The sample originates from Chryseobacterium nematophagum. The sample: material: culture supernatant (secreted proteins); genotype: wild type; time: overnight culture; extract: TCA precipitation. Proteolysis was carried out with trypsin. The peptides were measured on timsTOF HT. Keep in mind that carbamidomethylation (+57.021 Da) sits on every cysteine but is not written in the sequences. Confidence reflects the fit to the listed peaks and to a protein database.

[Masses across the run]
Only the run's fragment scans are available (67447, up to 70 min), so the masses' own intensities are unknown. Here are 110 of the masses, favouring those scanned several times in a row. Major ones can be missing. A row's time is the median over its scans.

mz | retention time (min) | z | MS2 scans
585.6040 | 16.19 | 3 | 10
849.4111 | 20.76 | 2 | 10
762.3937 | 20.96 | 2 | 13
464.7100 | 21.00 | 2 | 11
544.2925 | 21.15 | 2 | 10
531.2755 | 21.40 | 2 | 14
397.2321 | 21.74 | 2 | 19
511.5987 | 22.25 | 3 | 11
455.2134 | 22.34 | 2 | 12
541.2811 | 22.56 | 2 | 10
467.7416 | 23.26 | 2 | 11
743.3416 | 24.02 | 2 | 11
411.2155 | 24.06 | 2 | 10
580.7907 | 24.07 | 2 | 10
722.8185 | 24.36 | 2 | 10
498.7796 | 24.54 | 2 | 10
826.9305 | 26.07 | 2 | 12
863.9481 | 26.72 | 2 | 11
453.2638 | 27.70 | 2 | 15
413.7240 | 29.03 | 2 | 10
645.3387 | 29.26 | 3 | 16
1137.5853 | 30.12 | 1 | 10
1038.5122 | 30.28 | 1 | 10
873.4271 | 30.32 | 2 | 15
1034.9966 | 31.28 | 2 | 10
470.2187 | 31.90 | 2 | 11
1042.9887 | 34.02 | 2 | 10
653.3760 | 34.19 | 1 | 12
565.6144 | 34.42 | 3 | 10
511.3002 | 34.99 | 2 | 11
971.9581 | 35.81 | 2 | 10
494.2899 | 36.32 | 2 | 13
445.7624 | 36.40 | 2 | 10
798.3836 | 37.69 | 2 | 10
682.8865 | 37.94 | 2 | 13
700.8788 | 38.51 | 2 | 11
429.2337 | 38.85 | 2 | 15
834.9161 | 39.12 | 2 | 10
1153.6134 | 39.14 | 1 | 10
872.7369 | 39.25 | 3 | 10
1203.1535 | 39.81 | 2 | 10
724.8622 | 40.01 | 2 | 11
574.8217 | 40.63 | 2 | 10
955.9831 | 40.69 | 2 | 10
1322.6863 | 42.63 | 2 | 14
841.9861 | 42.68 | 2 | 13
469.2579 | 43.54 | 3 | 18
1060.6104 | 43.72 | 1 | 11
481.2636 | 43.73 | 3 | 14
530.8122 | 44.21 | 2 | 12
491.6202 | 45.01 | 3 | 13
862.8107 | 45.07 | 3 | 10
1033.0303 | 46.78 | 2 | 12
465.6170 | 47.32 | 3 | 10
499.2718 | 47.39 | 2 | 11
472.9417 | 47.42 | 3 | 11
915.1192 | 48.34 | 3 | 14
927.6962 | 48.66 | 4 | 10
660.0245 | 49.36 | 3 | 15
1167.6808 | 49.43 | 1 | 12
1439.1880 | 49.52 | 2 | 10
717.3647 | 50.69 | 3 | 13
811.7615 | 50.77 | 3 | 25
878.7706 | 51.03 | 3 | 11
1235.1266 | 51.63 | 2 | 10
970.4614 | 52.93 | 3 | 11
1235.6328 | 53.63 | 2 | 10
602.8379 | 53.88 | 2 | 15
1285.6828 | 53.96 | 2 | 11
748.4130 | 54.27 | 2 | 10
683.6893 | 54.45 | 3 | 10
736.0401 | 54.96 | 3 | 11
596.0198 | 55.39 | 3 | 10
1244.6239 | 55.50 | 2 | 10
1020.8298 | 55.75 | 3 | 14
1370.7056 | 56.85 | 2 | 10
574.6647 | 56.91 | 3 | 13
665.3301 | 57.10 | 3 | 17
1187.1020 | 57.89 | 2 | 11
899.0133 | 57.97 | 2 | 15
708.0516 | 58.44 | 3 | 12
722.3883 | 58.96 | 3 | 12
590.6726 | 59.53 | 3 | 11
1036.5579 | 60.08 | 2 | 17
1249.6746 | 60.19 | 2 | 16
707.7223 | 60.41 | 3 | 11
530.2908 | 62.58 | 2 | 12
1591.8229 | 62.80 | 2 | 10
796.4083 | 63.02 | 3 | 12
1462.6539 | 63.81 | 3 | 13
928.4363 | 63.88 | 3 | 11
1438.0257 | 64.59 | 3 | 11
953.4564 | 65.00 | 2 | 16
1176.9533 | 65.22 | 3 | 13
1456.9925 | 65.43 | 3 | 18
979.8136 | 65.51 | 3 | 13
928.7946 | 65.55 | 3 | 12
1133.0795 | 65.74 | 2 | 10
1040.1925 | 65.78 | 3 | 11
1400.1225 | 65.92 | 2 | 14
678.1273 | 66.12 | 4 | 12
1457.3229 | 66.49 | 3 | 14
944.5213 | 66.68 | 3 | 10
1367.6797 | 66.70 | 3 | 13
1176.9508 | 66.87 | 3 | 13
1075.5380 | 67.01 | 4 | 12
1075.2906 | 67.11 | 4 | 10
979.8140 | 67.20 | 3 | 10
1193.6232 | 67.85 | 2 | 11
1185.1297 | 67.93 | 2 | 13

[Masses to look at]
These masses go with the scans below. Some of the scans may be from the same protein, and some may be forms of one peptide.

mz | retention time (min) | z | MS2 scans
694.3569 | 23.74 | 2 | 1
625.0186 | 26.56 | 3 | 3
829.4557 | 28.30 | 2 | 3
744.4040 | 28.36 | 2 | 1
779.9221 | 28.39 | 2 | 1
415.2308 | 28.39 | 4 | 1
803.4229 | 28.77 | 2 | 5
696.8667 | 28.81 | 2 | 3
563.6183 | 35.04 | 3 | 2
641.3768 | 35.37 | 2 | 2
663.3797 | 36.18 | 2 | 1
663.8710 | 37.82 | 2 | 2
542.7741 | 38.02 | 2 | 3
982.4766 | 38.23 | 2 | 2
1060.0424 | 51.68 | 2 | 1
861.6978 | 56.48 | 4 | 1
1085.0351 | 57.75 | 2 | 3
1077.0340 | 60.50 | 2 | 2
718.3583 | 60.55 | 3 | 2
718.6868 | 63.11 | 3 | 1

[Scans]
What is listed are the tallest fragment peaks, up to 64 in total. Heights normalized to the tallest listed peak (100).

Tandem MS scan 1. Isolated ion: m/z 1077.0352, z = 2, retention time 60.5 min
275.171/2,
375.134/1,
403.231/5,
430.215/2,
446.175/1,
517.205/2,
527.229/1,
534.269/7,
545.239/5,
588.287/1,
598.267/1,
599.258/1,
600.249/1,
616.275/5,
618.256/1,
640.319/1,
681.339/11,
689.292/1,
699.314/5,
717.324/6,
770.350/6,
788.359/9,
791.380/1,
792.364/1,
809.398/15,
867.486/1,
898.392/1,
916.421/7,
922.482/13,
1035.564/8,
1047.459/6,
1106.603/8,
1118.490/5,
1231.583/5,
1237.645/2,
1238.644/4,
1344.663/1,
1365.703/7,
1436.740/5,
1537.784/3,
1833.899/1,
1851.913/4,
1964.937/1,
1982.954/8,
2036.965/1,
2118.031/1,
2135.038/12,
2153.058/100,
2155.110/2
Possible identities:
* VAMQDATAQMALLQFMQAGK | 0.99
Source protein: Aconitate hydratase A (D1632_00970, A0A3M7LEP3)
Annotated peaks: 275.171 y3 | 403.231 y4 | 534.269 y5 | 681.339 y6 | 809.398 y7 | 922.482 y8 | 1035.564 y9 | 1106.603 y10 | 1237.645 y11 | 1365.703 y12 | 1436.740 y13 | 1537.784 y14 | 1851.913 y17 | 1982.954 y18 | 430.215 b4 | 545.239 b5 | 616.275 b6 | 717.324 b7 | 788.359 b8 | 916.421 b9 | 1047.459 b10 | 1118.490 b11 | 1231.583 b12 | 1344.663 b13 | 792.364 y7-NH3 | 1833.899 y17-H2O | 1964.937 y18-H2O | 2036.965 y19-NH3 | 527.229 b5-H2O | 598.267 b6-H2O | 699.314 b7-H2O | 770.350 b8-H2O | 2153.058 precursor | 375.134 int. MQD

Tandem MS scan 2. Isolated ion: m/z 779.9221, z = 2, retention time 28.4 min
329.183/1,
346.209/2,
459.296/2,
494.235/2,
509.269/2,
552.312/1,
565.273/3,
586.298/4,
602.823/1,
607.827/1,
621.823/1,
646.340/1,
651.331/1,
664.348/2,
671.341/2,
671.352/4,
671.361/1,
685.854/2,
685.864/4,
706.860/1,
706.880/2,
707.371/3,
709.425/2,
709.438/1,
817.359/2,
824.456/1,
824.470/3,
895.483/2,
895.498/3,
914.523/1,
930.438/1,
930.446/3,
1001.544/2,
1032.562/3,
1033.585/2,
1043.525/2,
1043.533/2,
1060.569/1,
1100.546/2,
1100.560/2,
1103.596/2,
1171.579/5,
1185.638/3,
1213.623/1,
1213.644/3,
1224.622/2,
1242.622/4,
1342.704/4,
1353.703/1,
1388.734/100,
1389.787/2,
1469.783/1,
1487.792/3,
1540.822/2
Possible identities:
* AVPSTAHADHLIQAK | 0.99
Source protein: Aconitate hydratase A (D1632_00970, A0A3M7LEP3)
Annotated peaks: 346.209 y3 | 459.296 y4 | 709.438 y6 | 824.456 y7 | 895.498 y8 | 1032.562 y9 | 1103.596 y10 | 602.823 y11²⁺ | 646.340 y12²⁺ | 1388.734 y13 | 1487.792 y14 | 664.348 b7 | 494.235 b10²⁺ | 1100.546 b11 | 1213.623 b12 | 671.352 b13²⁺ | 706.860 b14²⁺ | 329.183 y3-NH3 | 685.864 y13-H2O²⁺ | 1469.783 y14-H2O | 509.269 b6-H2O | 1185.638 a12 | 565.273 int. PSTAHA

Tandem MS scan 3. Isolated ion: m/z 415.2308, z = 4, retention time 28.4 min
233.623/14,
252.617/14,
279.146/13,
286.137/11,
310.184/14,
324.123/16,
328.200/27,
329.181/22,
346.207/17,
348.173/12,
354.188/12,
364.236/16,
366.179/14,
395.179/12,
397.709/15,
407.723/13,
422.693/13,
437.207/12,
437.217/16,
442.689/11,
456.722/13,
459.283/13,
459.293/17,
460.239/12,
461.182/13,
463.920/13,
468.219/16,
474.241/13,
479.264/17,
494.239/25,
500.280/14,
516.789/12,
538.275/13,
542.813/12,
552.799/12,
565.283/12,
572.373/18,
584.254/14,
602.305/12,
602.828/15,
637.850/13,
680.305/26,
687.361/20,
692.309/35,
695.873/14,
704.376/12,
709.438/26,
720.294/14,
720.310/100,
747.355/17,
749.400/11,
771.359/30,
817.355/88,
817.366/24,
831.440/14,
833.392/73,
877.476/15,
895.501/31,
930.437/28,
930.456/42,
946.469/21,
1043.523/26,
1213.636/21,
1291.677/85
Relative to scan 2, this peptide measures about 99.06 Da heavier. The peaks in common include that scan's y3, y4, y6, y8 and y11²⁺.
Possible identities:
* VAVPSTAHADHLIQAK | 0.99
Source protein: Aconitate hydratase A (D1632_00970, A0A3M7LEP3)
Annotated peaks: 346.207 y3 | 459.293 y4 | 572.373 y5 | 709.438 y6 | 895.501 y8 | 516.789 y9²⁺ | 602.828 y11²⁺ | 1291.677 y12 | 328.200 y3-H2O | 329.181 y3-NH3 | 877.476 y8-H2O

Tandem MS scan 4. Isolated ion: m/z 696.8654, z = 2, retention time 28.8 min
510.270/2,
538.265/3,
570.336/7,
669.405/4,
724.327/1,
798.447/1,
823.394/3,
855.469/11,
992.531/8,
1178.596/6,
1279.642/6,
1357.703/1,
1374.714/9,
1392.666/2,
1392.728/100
Possible identities:
* LTGEHGEVPAVQR | 0.99
Source protein: Aconitate hydratase A (D1632_00970, A0A3M7LEP3)
Annotated peaks: 570.336 y5 | 669.405 y6 | 798.447 y7 | 855.469 y8 | 992.531 y9 | 1178.596 y11 | 1279.642 y12 | 538.265 b5 | 724.327 b7 | 823.394 b8 | 510.270 a5 | 1392.728 precursor

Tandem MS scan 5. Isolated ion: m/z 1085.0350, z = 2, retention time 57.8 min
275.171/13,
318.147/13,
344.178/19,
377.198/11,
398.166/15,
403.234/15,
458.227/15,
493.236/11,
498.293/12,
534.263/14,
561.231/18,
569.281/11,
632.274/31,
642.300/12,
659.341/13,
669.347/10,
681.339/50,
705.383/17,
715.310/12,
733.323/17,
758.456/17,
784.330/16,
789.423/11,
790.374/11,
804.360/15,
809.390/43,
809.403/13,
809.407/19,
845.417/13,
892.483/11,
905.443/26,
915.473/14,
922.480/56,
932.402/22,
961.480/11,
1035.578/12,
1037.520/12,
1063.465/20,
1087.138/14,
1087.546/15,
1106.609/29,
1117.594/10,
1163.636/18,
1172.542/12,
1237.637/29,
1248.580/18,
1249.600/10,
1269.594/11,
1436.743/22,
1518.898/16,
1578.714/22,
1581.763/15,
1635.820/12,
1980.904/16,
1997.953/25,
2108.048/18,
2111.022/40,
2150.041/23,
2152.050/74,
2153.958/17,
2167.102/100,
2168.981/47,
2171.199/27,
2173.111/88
Compared with scan 1, the neutral mass is about 16.00 Da heavier. Recurring here: that scan's y5, y6, y7, y8, y9, y10, y11 and y13. Shifted by that mass: that scan's b5 to 561.231, b6 to 632.274, b7 to 733.323, b8 to 804.360, b9 to 932.402.
Possible identities:
* VAM[+15.9949]QDATAQMALLQFMQAGK | 0.99
Source protein: Aconitate hydratase A (D1632_00970, A0A3M7LEP3)
Annotated peaks: 275.171 y3 | 403.234 y4 | 534.263 y5 | 681.339 y6 | 809.403 y7 | 922.480 y8 | 1035.578 y9 | 1106.609 y10 | 1237.637 y11 | 1436.743 y13 | 318.147 b3 | 561.231 b5 | 632.274 b6 | 733.323 b7 | 804.360 b8 | 932.402 b9 | 1063.465 b10 | 905.443 y8-NH3 | 1980.904 y18-H2O | 715.310 b7-H2O

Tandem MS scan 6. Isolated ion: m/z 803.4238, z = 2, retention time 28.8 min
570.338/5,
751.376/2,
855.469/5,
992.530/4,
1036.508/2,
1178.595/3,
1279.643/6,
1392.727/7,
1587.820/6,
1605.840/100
Compared with scan 4, this peptide measures about 213.12 Da heavier. Shared peaks include that scan's y5, y8, y9, y11 and y12. Shifted by that mass: that scan's b5 to 751.376 (b7 here), b8 to 1036.508 (b10 here).
Possible identities:
* NVLTGEHGEVPAVQR | 0.90
Source protein: Aconitate hydratase A (D1632_00970, A0A3M7LEP3)
Annotated peaks: 570.338 y5 | 855.469 y8 | 992.530 y9 | 1178.595 y11 | 1279.643 y12 | 1392.727 y13 | 751.376 b7 | 1036.508 b10 | 1605.840 precursor

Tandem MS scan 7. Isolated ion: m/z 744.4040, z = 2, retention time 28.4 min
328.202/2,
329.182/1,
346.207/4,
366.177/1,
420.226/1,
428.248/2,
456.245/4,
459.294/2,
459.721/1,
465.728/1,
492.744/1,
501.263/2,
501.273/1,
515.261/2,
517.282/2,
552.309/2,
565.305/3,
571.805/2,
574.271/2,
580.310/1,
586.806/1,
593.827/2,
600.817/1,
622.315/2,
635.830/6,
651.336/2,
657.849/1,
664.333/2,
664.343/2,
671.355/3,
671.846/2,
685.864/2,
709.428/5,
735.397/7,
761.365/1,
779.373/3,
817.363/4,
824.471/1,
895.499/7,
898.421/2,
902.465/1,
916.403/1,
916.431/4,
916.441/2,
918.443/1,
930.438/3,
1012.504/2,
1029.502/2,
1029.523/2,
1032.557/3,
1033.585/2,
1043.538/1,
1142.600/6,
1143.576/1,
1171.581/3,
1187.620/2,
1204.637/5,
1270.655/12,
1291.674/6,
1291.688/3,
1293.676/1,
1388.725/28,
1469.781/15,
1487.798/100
Relative to scan 2, this peptide measures about 71.04 Da lighter. Recurring here: scan 2's y3, y4, y6, y7, y8, y9 and y13. Shifted by that mass, divided by the ion's charge: that scan's b11 to 1029.502 (b10 here), b12 to 1142.600 (b11 here), b13²⁺ to 635.830 (b12²⁺ here), b14²⁺ to 671.355 (b13²⁺ here).
Possible identities:
* VPSTAHADHLIQAK | 0.99
Source protein: Aconitate hydratase A (D1632_00970, A0A3M7LEP3)
Annotated peaks: 346.207 y3 | 459.294 y4 | 709.428 y6 | 824.471 y7 | 895.499 y8 | 1032.557 y9 | 552.309 y10²⁺ | 1204.637 y11 | 1291.674 y12 | 1388.725 y13 | 456.245 b5 | 664.343 b7 | 779.373 b8 | 916.431 b9 | 1029.502 b10 | 515.261 b10²⁺ | 1142.600 b11 | 571.805 b11²⁺ | 1270.655 b12 | 635.830 b12²⁺ | 671.355 b13²⁺ | 329.182 y3-NH3 | 1187.620 y11-NH3 | 593.827 y11-H2O²⁺ | 685.864 y13-H2O²⁺ | 761.365 b8-H2O | 898.421 b9-H2O | 428.248 a5 | 735.397 precursor-H2O²⁺ | 1487.798 precursor | 366.177 int. DHL

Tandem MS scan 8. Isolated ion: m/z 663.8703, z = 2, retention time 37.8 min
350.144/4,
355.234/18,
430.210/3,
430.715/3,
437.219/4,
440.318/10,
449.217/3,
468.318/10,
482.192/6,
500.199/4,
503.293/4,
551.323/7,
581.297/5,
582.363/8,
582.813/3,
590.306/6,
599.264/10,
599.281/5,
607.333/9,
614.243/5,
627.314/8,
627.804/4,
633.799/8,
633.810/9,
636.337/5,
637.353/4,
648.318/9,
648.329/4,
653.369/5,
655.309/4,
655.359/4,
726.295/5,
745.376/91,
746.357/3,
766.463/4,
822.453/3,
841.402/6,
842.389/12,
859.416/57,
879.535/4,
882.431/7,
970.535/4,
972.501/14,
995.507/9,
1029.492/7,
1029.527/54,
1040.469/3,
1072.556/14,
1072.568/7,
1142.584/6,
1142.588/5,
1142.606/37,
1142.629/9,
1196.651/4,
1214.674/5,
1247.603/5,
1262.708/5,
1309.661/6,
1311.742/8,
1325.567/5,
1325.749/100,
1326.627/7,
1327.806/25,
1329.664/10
Possible identities:
* AILGINPGSEQ[+0.9840]VK | 0.70
Source protein: Aconitate hydratase A (D1632_00970, A0A3M7LEP3), if the peptide is right
Annotated peaks: 648.318 y6 | 745.376 y7 | 859.416 y8 | 430.210 y8²⁺ | 972.501 y9 | 1029.527 y10 | 1142.606 y11 | 355.234 b4 | 468.318 b5 | 582.363 b6 | 841.402 y8-H2O | 842.389 y8-NH3 | 655.359 precursor-NH3²⁺ | 500.199 int. PGSEQ[+0.9840] | 599.264 int. PGSEQ[+0.9840]V | 430.715 y8²⁺ 13C

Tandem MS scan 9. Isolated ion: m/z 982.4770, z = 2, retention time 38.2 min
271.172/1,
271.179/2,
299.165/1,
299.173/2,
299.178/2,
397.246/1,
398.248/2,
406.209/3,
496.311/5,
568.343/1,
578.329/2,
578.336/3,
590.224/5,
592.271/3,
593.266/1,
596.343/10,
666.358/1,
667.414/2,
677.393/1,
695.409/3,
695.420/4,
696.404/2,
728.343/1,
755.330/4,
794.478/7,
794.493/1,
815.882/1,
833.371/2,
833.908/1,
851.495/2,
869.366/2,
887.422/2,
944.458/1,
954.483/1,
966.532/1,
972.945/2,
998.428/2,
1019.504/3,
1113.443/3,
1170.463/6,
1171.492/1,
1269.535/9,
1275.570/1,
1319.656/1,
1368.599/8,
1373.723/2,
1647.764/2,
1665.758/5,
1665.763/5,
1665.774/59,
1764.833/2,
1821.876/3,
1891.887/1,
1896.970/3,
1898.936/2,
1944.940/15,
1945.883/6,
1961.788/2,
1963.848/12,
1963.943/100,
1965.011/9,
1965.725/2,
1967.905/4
Possible identities:
* AAGVPSIVVGDQ[+0.9840]NYGEGSSR | 0.90
* AAGVPSIVVGDQN[+0.9840]YGEGSSR | 0.10
Too few site-determining ions to place the modification firmly.
Source protein: Aconitate hydratase A (D1632_00970, A0A3M7LEP3)
Annotated peaks, taking the likeliest candidate: 406.209 y4 | 592.271 y6 | 755.330 y7 | 869.366 y8 | 998.428 y9 | 1113.443 y10 | 1170.463 y11 | 1269.535 y12 | 1368.599 y13 | 1665.774 y16 | 1764.833 y17 | 1821.876 y18 | 299.173 b4 | 596.343 b7 | 695.409 b8 | 794.478 b9 | 851.495 b10 | 966.532 b11 | 1647.764 y16-H2O | 578.329 b7-H2O | 677.393 b8-H2O | 271.179 a4 | 568.343 a7 | 667.414 a8 | 1963.943 precursor | 397.246 int. VPSI | 496.311 int. PSIVV

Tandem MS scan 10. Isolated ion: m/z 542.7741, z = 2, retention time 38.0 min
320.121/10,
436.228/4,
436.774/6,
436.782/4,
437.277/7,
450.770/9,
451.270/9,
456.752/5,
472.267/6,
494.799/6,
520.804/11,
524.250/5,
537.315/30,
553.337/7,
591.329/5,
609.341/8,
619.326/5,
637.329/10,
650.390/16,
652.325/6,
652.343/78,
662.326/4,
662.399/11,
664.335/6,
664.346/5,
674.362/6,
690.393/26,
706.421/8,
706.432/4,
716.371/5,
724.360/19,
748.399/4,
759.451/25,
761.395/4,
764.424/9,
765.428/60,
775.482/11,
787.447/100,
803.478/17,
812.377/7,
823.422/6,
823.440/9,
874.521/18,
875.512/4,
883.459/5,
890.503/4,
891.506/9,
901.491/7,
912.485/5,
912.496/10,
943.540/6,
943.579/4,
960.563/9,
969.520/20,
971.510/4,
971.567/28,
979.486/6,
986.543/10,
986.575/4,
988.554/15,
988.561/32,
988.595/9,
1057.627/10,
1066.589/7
Possible identities:
* DGFLDSFRK | 0.99
Source protein: Aconitate hydratase A (D1632_00970, A0A3M7LEP3)
Annotated peaks: 537.315 y4 | 652.343 y5 | 765.428 y6 | 912.496 y7 | 456.752 y7²⁺ | 969.520 y8 | 320.121 b3 | 748.399 y6-NH3

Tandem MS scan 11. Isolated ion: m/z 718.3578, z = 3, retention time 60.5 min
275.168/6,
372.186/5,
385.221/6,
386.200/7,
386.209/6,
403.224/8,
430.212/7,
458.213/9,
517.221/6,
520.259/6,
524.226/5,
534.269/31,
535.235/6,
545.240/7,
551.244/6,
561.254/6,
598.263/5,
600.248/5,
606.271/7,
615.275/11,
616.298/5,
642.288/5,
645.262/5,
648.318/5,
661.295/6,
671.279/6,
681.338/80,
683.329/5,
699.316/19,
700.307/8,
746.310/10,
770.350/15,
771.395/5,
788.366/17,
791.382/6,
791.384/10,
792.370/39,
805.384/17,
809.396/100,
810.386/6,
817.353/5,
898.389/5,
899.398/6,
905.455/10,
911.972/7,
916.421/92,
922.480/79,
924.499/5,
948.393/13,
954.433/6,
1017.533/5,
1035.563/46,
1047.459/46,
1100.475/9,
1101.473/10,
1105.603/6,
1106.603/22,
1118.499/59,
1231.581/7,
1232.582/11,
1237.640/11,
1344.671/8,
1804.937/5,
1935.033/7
The same neutral mass as scan 1, in a different charge state and at about the same time. Recurring here: scan 1's y4, y5, y6, y7, y8, y9, y10 and y11.
Possible identities:
* VAMQDATAQMALLQFMQAGK | 0.99
Source protein: Aconitate hydratase A (D1632_00970, A0A3M7LEP3)
Annotated peaks: 275.168 y3 | 403.224 y4 | 534.269 y5 | 681.338 y6 | 809.396 y7 | 922.480 y8 | 1035.563 y9 | 1106.603 y10 | 1237.640 y11 | 430.212 b4 | 545.240 b5 | 788.366 b8 | 916.421 b9 | 1047.459 b10 | 1118.499 b11 | 1231.581 b12 | 1344.671 b13 | 385.221 y4-H2O | 386.200 y4-NH3 | 792.370 y7-NH3 | 905.455 y8-NH3 | 598.263 b6-H2O | 699.316 b7-H2O | 770.350 b8-H2O | 899.398 b9-NH3 | 1100.475 b11-H2O | 1101.473 b11-NH3 | 372.186 int. ATAQ | 520.259 int. LQFM | 535.235 int. QFMQ

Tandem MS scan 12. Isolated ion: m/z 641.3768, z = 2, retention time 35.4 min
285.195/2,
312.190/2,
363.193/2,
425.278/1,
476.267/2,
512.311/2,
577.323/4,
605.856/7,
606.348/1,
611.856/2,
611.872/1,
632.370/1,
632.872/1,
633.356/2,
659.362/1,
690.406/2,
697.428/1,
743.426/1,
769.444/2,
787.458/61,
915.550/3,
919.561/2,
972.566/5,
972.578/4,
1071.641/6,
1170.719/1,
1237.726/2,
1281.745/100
Possible identities:
* [-17.0265]-QVVGKPLTLSEK | 0.99
Source protein: Aconitate hydratase A (D1632_00970, A0A3M7LEP3)
Annotated peaks: 363.193 y3 | 476.267 y4 | 577.323 y5 | 690.406 y6 | 787.458 y7 | 915.550 y8 | 972.578 y9 | 1071.641 y10 | 1170.719 y11 | 919.561 b9 | 769.444 y7-H2O | 632.370 precursor-H2O²⁺ | 632.872 precursor-NH3²⁺ | 1281.745 precursor | 285.195 int. VGK | 312.190 int. PLT | 425.278 int. PLTL | 512.311 int. PLTLS

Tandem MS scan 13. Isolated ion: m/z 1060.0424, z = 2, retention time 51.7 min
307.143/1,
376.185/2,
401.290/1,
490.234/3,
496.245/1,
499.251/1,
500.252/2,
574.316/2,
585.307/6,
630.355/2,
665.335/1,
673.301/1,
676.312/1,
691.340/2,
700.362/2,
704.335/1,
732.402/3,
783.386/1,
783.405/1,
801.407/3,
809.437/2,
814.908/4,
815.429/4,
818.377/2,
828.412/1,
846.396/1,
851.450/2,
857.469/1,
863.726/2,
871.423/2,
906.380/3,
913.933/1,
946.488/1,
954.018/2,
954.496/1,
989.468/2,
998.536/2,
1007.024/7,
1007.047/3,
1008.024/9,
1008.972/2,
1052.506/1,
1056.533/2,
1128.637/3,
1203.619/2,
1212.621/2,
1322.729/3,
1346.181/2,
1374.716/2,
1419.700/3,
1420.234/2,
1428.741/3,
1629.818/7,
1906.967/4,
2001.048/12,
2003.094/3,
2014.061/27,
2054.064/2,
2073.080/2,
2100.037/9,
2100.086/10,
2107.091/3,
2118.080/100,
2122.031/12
Possible identities:
* LDFNPITDTLTNEAGEQIK | 0.90
Source protein: Aconitate hydratase A (D1632_00970, A0A3M7LEP3)
Annotated peaks: 574.316 y5 | 1203.619 y11 | 1419.700 y13 | 1629.818 y15 | 815.429 y15²⁺ | 376.185 b3 | 490.234 b4 | 700.362 b6 | 801.407 b7 | 871.423 y8-NH3 | 783.405 b7-H2O

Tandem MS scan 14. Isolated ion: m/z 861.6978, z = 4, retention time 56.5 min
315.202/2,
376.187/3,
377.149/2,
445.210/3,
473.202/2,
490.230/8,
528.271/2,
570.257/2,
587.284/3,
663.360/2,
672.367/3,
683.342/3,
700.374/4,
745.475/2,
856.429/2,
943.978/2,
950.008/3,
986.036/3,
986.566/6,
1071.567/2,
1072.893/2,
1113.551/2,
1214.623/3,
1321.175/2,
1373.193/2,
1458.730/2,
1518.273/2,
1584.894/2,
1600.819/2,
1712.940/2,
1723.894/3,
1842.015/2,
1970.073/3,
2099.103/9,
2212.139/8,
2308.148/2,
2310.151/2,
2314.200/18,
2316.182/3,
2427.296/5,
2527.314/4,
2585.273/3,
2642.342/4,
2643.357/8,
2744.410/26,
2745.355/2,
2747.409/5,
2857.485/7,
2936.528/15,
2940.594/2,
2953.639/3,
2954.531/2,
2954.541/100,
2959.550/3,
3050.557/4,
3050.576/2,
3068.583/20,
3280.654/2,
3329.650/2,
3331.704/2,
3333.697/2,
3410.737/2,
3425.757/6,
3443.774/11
Against scan 13, this peptide measures about 1324.69 Da heavier. Recurring here: that scan's b3, b4 and b6. Moved by the same mass: scan 13's y13 to 2744.410 (y25 here), y15 to 2954.541 (y27 here).
Possible identities:
* LDFNPITDTLTNEAGEQIKLDEPKGFELPAK | 0.99
Source protein: Aconitate hydratase A (D1632_00970, A0A3M7LEP3)
Annotated peaks: 315.202 y3 | 986.566 y9 | 672.367 y12²⁺ | 1584.894 y14 | 1712.940 y15 | 1842.015 y16 | 950.008 y17²⁺ | 1970.073 y18 | 2099.103 y19 | 2314.200 y21 | 2427.296 y22 | 2643.357 y24 | 2744.410 y25 | 2857.485 y26 | 2954.541 y27 | 3068.583 y28 | 376.187 b3 | 490.230 b4 | 587.284 b5 | 700.374 b6 | 663.360 y12-H2O²⁺ | 2936.528 y27-H2O | 3050.576 y28-H2O | 473.202 b4-NH3 | 570.257 b5-NH3 | 683.342 b6-NH3 | 1113.551 b10-NH3 | 3280.654 b30-NH3 | 3443.774 precursor | 377.149 int. DFN | 528.271 int. PITDT

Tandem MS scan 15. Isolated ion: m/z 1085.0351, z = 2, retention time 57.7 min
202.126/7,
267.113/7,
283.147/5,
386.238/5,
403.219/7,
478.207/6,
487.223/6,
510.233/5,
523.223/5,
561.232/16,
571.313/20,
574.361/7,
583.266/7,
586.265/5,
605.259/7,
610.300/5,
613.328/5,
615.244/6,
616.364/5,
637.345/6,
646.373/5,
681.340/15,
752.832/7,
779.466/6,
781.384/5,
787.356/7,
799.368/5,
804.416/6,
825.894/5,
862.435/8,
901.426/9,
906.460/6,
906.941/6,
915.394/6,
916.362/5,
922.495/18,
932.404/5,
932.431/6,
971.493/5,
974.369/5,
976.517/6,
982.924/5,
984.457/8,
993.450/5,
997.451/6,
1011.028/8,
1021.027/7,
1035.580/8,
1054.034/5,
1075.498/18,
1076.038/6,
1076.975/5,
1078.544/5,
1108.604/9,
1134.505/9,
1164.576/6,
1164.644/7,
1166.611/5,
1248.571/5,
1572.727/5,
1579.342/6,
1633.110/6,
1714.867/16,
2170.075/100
The same precursor as scan 5 and at about the same time. Shared peaks include that scan's b5, b9, y6, y8 and y9.
Possible identities:
* VAM[+15.9949]QDATAQMALLQFMQAGK | 0.90
Source protein: Aconitate hydratase A (D1632_00970, A0A3M7LEP3)
Annotated peaks: 681.340 y6 | 922.495 y8 | 1035.580 y9 | 862.435 y16²⁺ | 561.232 b5 | 932.404 b9 | 1134.505 b11 | 615.244 b6-NH3 | 915.394 b9-NH3 | 1076.038 precursor-H2O²⁺

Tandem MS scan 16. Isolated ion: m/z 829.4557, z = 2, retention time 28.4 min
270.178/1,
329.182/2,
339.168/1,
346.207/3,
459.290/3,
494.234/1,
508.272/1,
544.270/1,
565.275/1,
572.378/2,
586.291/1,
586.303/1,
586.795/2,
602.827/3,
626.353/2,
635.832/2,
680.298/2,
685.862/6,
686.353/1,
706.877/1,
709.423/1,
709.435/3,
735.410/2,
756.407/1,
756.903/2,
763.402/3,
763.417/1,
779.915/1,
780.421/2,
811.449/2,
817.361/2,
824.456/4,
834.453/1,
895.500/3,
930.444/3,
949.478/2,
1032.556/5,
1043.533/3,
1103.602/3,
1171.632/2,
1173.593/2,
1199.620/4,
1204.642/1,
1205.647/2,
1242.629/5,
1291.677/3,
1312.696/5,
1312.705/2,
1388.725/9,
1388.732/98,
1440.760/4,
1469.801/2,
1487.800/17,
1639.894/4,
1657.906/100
Same neutral mass as scan 3, at another charge and at about the same time. The peaks in common include that scan's y3, y4, y5, y6, y8, y11²⁺ and y12.
Possible identities:
* VAVPSTAHADHLIQAK | 0.99
Source protein: Aconitate hydratase A (D1632_00970, A0A3M7LEP3)
Annotated peaks: 346.207 y3 | 459.290 y4 | 572.378 y5 | 709.435 y6 | 824.456 y7 | 895.500 y8 | 1032.556 y9 | 1103.602 y10 | 1204.642 y11 | 602.827 y11²⁺ | 1291.677 y12 | 1388.725 y13 | 1487.800 y14 | 779.915 y15²⁺ | 270.178 b3 | 626.353 b7 | 763.402 b8 | 834.453 b9 | 949.478 b10 | 1199.620 b12 | 1312.705 b13 | 1440.760 b14 | 756.407 b15²⁺ | 329.182 y3-NH3 | 508.272 y9-NH3²⁺ | 685.862 y13-H2O²⁺ | 686.353 y13-NH3²⁺ | 1469.801 y14-H2O | 735.410 y14-H2O²⁺ | 1657.906 precursor | 494.234 int. PSTAH | 565.275 int. PSTAHA | 756.903 b15²⁺ 13C | 1205.647 y11 13C

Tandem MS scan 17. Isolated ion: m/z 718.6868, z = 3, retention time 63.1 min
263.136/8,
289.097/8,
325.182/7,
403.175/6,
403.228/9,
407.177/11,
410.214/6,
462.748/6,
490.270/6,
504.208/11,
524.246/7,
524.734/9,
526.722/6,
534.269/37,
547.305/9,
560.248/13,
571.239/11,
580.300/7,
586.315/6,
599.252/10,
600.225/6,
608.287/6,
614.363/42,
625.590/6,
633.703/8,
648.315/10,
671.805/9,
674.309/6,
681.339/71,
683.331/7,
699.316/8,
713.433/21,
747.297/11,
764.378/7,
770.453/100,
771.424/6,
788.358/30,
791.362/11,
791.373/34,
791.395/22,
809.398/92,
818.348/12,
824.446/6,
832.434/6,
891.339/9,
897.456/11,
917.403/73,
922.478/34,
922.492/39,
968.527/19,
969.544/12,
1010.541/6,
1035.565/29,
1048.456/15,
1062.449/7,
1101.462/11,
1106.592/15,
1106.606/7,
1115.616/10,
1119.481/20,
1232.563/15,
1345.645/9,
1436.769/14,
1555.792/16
Against scan 1, this peptide measures about 0.98 Da heavier. Recurring here: scan 1's b8, y4, y5, y6, y7, y8, y9 and y10. Shifted by that mass: that scan's b9 to 917.403, b10 to 1048.456, b11 to 1119.481, b12 to 1232.563, b13 to 1345.645.
Possible identities:
* VAMQDATAQ[+0.9840]MALLQFMQAGK | 0.90
Source protein: Aconitate hydratase A (D1632_00970, A0A3M7LEP3)
Annotated peaks: 403.228 y4 | 534.269 y5 | 681.339 y6 | 809.398 y7 | 922.478 y8 | 1035.565 y9 | 1106.606 y10 | 788.358 b8 | 917.403 b9 | 1048.456 b10 | 1119.481 b11 | 1232.563 b12 | 1345.645 b13 | 599.252 b6-NH3 | 699.316 b7-H2O | 1101.462 b11-H2O | 407.177 int. QFM

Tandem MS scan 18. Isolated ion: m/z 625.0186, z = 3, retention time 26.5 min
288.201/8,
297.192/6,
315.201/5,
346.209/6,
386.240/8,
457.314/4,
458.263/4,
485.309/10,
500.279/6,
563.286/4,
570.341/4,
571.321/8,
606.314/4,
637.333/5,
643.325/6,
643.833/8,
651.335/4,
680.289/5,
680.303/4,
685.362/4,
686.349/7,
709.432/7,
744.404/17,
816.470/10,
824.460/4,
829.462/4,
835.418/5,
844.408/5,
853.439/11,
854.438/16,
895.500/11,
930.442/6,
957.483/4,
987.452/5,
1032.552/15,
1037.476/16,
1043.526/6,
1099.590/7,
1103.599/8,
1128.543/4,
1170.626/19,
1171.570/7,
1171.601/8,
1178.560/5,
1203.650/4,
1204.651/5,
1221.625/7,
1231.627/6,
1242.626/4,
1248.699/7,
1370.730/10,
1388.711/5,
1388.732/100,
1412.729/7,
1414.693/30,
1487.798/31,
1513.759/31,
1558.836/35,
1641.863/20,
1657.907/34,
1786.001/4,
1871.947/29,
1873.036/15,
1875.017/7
Against scan 16, the neutral mass is about 215.14 Da heavier. Shared peaks include scan 16's y6, y7, y8, y9, y10, y11, y13 and y14. Moved by the same mass: that scan's b3 to 485.309 (b5 here).
Possible identities:
* SKVAVPSTAHADHLIQAK | 0.99
Source protein: Aconitate hydratase A (D1632_00970, A0A3M7LEP3)
Annotated peaks: 346.209 y3 | 709.432 y6 | 824.460 y7 | 895.500 y8 | 1032.552 y9 | 1103.599 y10 | 1204.651 y11 | 1388.732 y13 | 1487.798 y14 | 744.404 y14²⁺ | 1558.836 y15 | 1657.907 y16 | 829.462 y16²⁺ | 1786.001 y17 | 315.201 b3 | 386.240 b4 | 485.309 b5 | 651.335 b13²⁺ | 637.333 y12-H2O²⁺ | 1370.730 y13-H2O | 297.192 b3-H2O | 457.314 a5 | 1873.036 precursor

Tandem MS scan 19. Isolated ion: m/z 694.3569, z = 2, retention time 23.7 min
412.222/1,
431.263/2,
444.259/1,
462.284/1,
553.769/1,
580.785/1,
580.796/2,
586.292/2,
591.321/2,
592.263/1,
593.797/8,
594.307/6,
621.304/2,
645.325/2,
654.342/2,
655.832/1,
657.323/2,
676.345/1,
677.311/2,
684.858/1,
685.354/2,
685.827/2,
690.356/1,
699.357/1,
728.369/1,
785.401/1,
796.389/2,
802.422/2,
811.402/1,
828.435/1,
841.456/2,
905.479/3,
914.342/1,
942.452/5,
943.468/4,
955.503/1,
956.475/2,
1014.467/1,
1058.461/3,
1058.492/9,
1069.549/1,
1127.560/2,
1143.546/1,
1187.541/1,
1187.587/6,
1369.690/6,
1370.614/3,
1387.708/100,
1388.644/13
Possible identities:
* VGADKDLQ[+0.9840]EGINK | 0.75
Source protein: Aconitate hydratase A (D1632_00970, A0A3M7LEP3), if the peptide is right
Annotated peaks: 431.263 y4 | 802.422 y7 | 580.796 y10²⁺ | 586.292 b6 | 699.357 b7 | 1014.467 b10 | 1127.560 b11 | 621.304 b12²⁺ | 785.401 y7-NH3 | 1143.546 y10-NH3 | 685.354 precursor-H2O²⁺ | 1387.708 precursor

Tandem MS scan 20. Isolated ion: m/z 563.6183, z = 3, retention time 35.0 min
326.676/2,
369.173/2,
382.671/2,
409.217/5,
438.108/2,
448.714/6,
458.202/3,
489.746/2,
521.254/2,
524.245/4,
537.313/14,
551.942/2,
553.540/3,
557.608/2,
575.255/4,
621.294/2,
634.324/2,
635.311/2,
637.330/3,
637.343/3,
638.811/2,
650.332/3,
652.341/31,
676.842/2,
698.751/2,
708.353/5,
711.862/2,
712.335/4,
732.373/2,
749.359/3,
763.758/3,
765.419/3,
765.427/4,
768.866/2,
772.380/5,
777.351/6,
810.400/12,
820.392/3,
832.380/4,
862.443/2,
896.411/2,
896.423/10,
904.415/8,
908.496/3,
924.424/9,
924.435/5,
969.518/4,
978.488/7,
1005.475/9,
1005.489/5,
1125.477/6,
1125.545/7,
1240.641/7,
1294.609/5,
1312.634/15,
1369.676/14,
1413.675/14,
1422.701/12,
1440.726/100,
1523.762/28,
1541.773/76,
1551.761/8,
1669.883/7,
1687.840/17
Against scan 10, this peptide measures about 604.30 Da heavier. Shared peaks include scan 10's y4, y5, y6 and y8. Shifted by that mass: scan 10's b3 to 924.424 (b8 here).
Possible identities:
* FTAERDGFLDSFRK | 0.99
Source protein: Aconitate hydratase A (D1632_00970, A0A3M7LEP3)
Annotated peaks: 537.313 y4 | 652.341 y5 | 326.676 y5²⁺ | 765.427 y6 | 969.518 y8 | 1240.641 y10 | 1369.676 y11 | 1440.726 y12 | 1541.773 y13 | 777.351 b7 | 924.424 b8 | 634.324 y5-H2O | 635.311 y5-NH3 | 676.842 y11-NH3²⁺ | 1422.701 y12-H2O | 711.862 y12-H2O²⁺ | 1523.762 y13-H2O | 749.359 a7 | 896.423 a8 | 557.608 precursor-H2O³⁺ | 458.202 int. ERDG

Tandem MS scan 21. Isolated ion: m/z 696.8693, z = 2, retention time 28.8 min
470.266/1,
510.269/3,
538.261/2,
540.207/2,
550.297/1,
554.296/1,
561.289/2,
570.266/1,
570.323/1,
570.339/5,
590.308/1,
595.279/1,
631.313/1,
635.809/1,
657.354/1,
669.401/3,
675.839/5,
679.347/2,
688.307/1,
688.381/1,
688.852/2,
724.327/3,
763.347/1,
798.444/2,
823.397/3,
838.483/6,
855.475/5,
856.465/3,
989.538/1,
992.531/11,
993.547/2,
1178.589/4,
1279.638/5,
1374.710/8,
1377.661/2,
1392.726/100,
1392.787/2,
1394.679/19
Same precursor as scan 4 and at about the same time. Shared peaks include scan 4's b8, y5, y6, y7, y8, y9, y11 and y12.
Possible identities:
* LTGEHGEVPAVQR | 0.99
Source protein: Aconitate hydratase A (D1632_00970, A0A3M7LEP3)
Annotated peaks: 570.339 y5 | 669.401 y6 | 798.444 y7 | 855.475 y8 | 992.531 y9 | 561.289 y10²⁺ | 1178.589 y11 | 1279.638 y12 | 538.261 b5 | 595.279 b6 | 724.327 b7 | 823.397 b8 | 631.313 y12-H2O²⁺ | 510.269 a5 | 1392.726 precursor

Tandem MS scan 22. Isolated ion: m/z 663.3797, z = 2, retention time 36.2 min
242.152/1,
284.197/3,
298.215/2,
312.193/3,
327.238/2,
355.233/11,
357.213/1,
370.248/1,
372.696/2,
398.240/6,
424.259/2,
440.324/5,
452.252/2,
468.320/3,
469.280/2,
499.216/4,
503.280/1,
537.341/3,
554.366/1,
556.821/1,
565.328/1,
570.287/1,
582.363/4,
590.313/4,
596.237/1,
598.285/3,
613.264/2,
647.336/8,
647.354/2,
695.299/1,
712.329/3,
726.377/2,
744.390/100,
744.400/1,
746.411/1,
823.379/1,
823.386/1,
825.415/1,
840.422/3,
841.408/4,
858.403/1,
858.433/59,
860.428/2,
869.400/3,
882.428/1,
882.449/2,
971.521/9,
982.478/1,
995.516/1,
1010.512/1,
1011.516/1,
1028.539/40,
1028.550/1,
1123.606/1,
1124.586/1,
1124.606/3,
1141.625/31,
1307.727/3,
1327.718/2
Possible identities:
* AILGINPGSEQVK | 0.99
Source protein: Aconitate hydratase A (D1632_00970, A0A3M7LEP3)
Annotated peaks: 503.280 y4 | 590.313 y5 | 647.336 y6 | 744.390 y7 | 372.696 y7²⁺ | 858.433 y8 | 971.521 y9 | 1028.539 y10 | 1141.625 y11 | 298.215 b3 | 355.233 b4 | 468.320 b5 | 582.363 b6 | 357.213 y3-NH3 | 726.377 y7-H2O | 840.422 y8-H2O | 841.408 y8-NH3 | 1010.512 y10-H2O | 1011.516 y10-NH3 | 1123.606 y11-H2O | 1124.586 y11-NH3 | 565.328 b6-NH3 | 327.238 a4 | 440.324 a5 | 554.366 a6 | 284.197 int. ILG | 398.240 int. LGIN | 499.216 int. PGSEQ | 598.285 int. PGSEQV

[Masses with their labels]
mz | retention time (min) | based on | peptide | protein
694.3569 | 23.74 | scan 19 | VGADKDLQ[+0.9840]EGINK (uncertain) | Aconitate hydratase A (A0A3M7LEP3), if the peptide is right
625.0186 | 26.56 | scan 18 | SKVAVPSTAHADHLIQAK | Aconitate hydratase A (A0A3M7LEP3)
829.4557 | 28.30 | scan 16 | VAVPSTAHADHLIQAK | Aconitate hydratase A (A0A3M7LEP3)
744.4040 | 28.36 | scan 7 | VPSTAHADHLIQAK | Aconitate hydratase A (A0A3M7LEP3)
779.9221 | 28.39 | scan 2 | AVPSTAHADHLIQAK | Aconitate hydratase A (A0A3M7LEP3)
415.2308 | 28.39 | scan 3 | VAVPSTAHADHLIQAK | Aconitate hydratase A (A0A3M7LEP3)
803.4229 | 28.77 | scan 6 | NVLTGEHGEVPAVQR | Aconitate hydratase A (A0A3M7LEP3)
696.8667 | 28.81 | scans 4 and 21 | LTGEHGEVPAVQR | Aconitate hydratase A (A0A3M7LEP3)
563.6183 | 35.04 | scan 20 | FTAERDGFLDSFRK | Aconitate hydratase A (A0A3M7LEP3)
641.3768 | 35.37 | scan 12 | [-17.0265]-QVVGKPLTLSEK | Aconitate hydratase A (A0A3M7LEP3)
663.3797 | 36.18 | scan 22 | AILGINPGSEQVK | Aconitate hydratase A (A0A3M7LEP3)
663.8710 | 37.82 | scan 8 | AILGINPGSEQ[+0.9840]VK (uncertain) | Aconitate hydratase A (A0A3M7LEP3), if the peptide is right
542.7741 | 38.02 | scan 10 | DGFLDSFRK | Aconitate hydratase A (A0A3M7LEP3)
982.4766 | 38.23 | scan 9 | AAGVPSIVVGDQ[+0.9840]NYGEGSSR (site uncertain) | Aconitate hydratase A (A0A3M7LEP3)
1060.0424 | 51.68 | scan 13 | LDFNPITDTLTNEAGEQIK | Aconitate hydratase A (A0A3M7LEP3)
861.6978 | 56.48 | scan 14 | LDFNPITDTLTNEAGEQIKLDEPKGFELPAK | Aconitate hydratase A (A0A3M7LEP3)
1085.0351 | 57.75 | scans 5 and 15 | VAM[+15.9949]QDATAQMALLQFMQAGK | Aconitate hydratase A (A0A3M7LEP3)
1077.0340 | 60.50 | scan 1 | VAMQDATAQMALLQFMQAGK | Aconitate hydratase A (A0A3M7LEP3)
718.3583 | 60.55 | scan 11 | VAMQDATAQMALLQFMQAGK | Aconitate hydratase A (A0A3M7LEP3)
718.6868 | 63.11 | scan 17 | VAMQDATAQ[+0.9840]MALLQFMQAGK | Aconitate hydratase A (A0A3M7LEP3)

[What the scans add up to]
- Scans 1, 2, 3, 4, 5, 6, 7, 9, 10, 11, 12, 13, 14, 15, 16, 17, 18, 20, 21 and 22: 14 peptides of Aconitate hydratase A (D1632_00970, A0A3M7LEP3). These scans cover residues 24-35, 64-101, 386-412, 480-510, 609-623 and 627-646 of its 756 residues. Scans 8 and 19 may belong here too.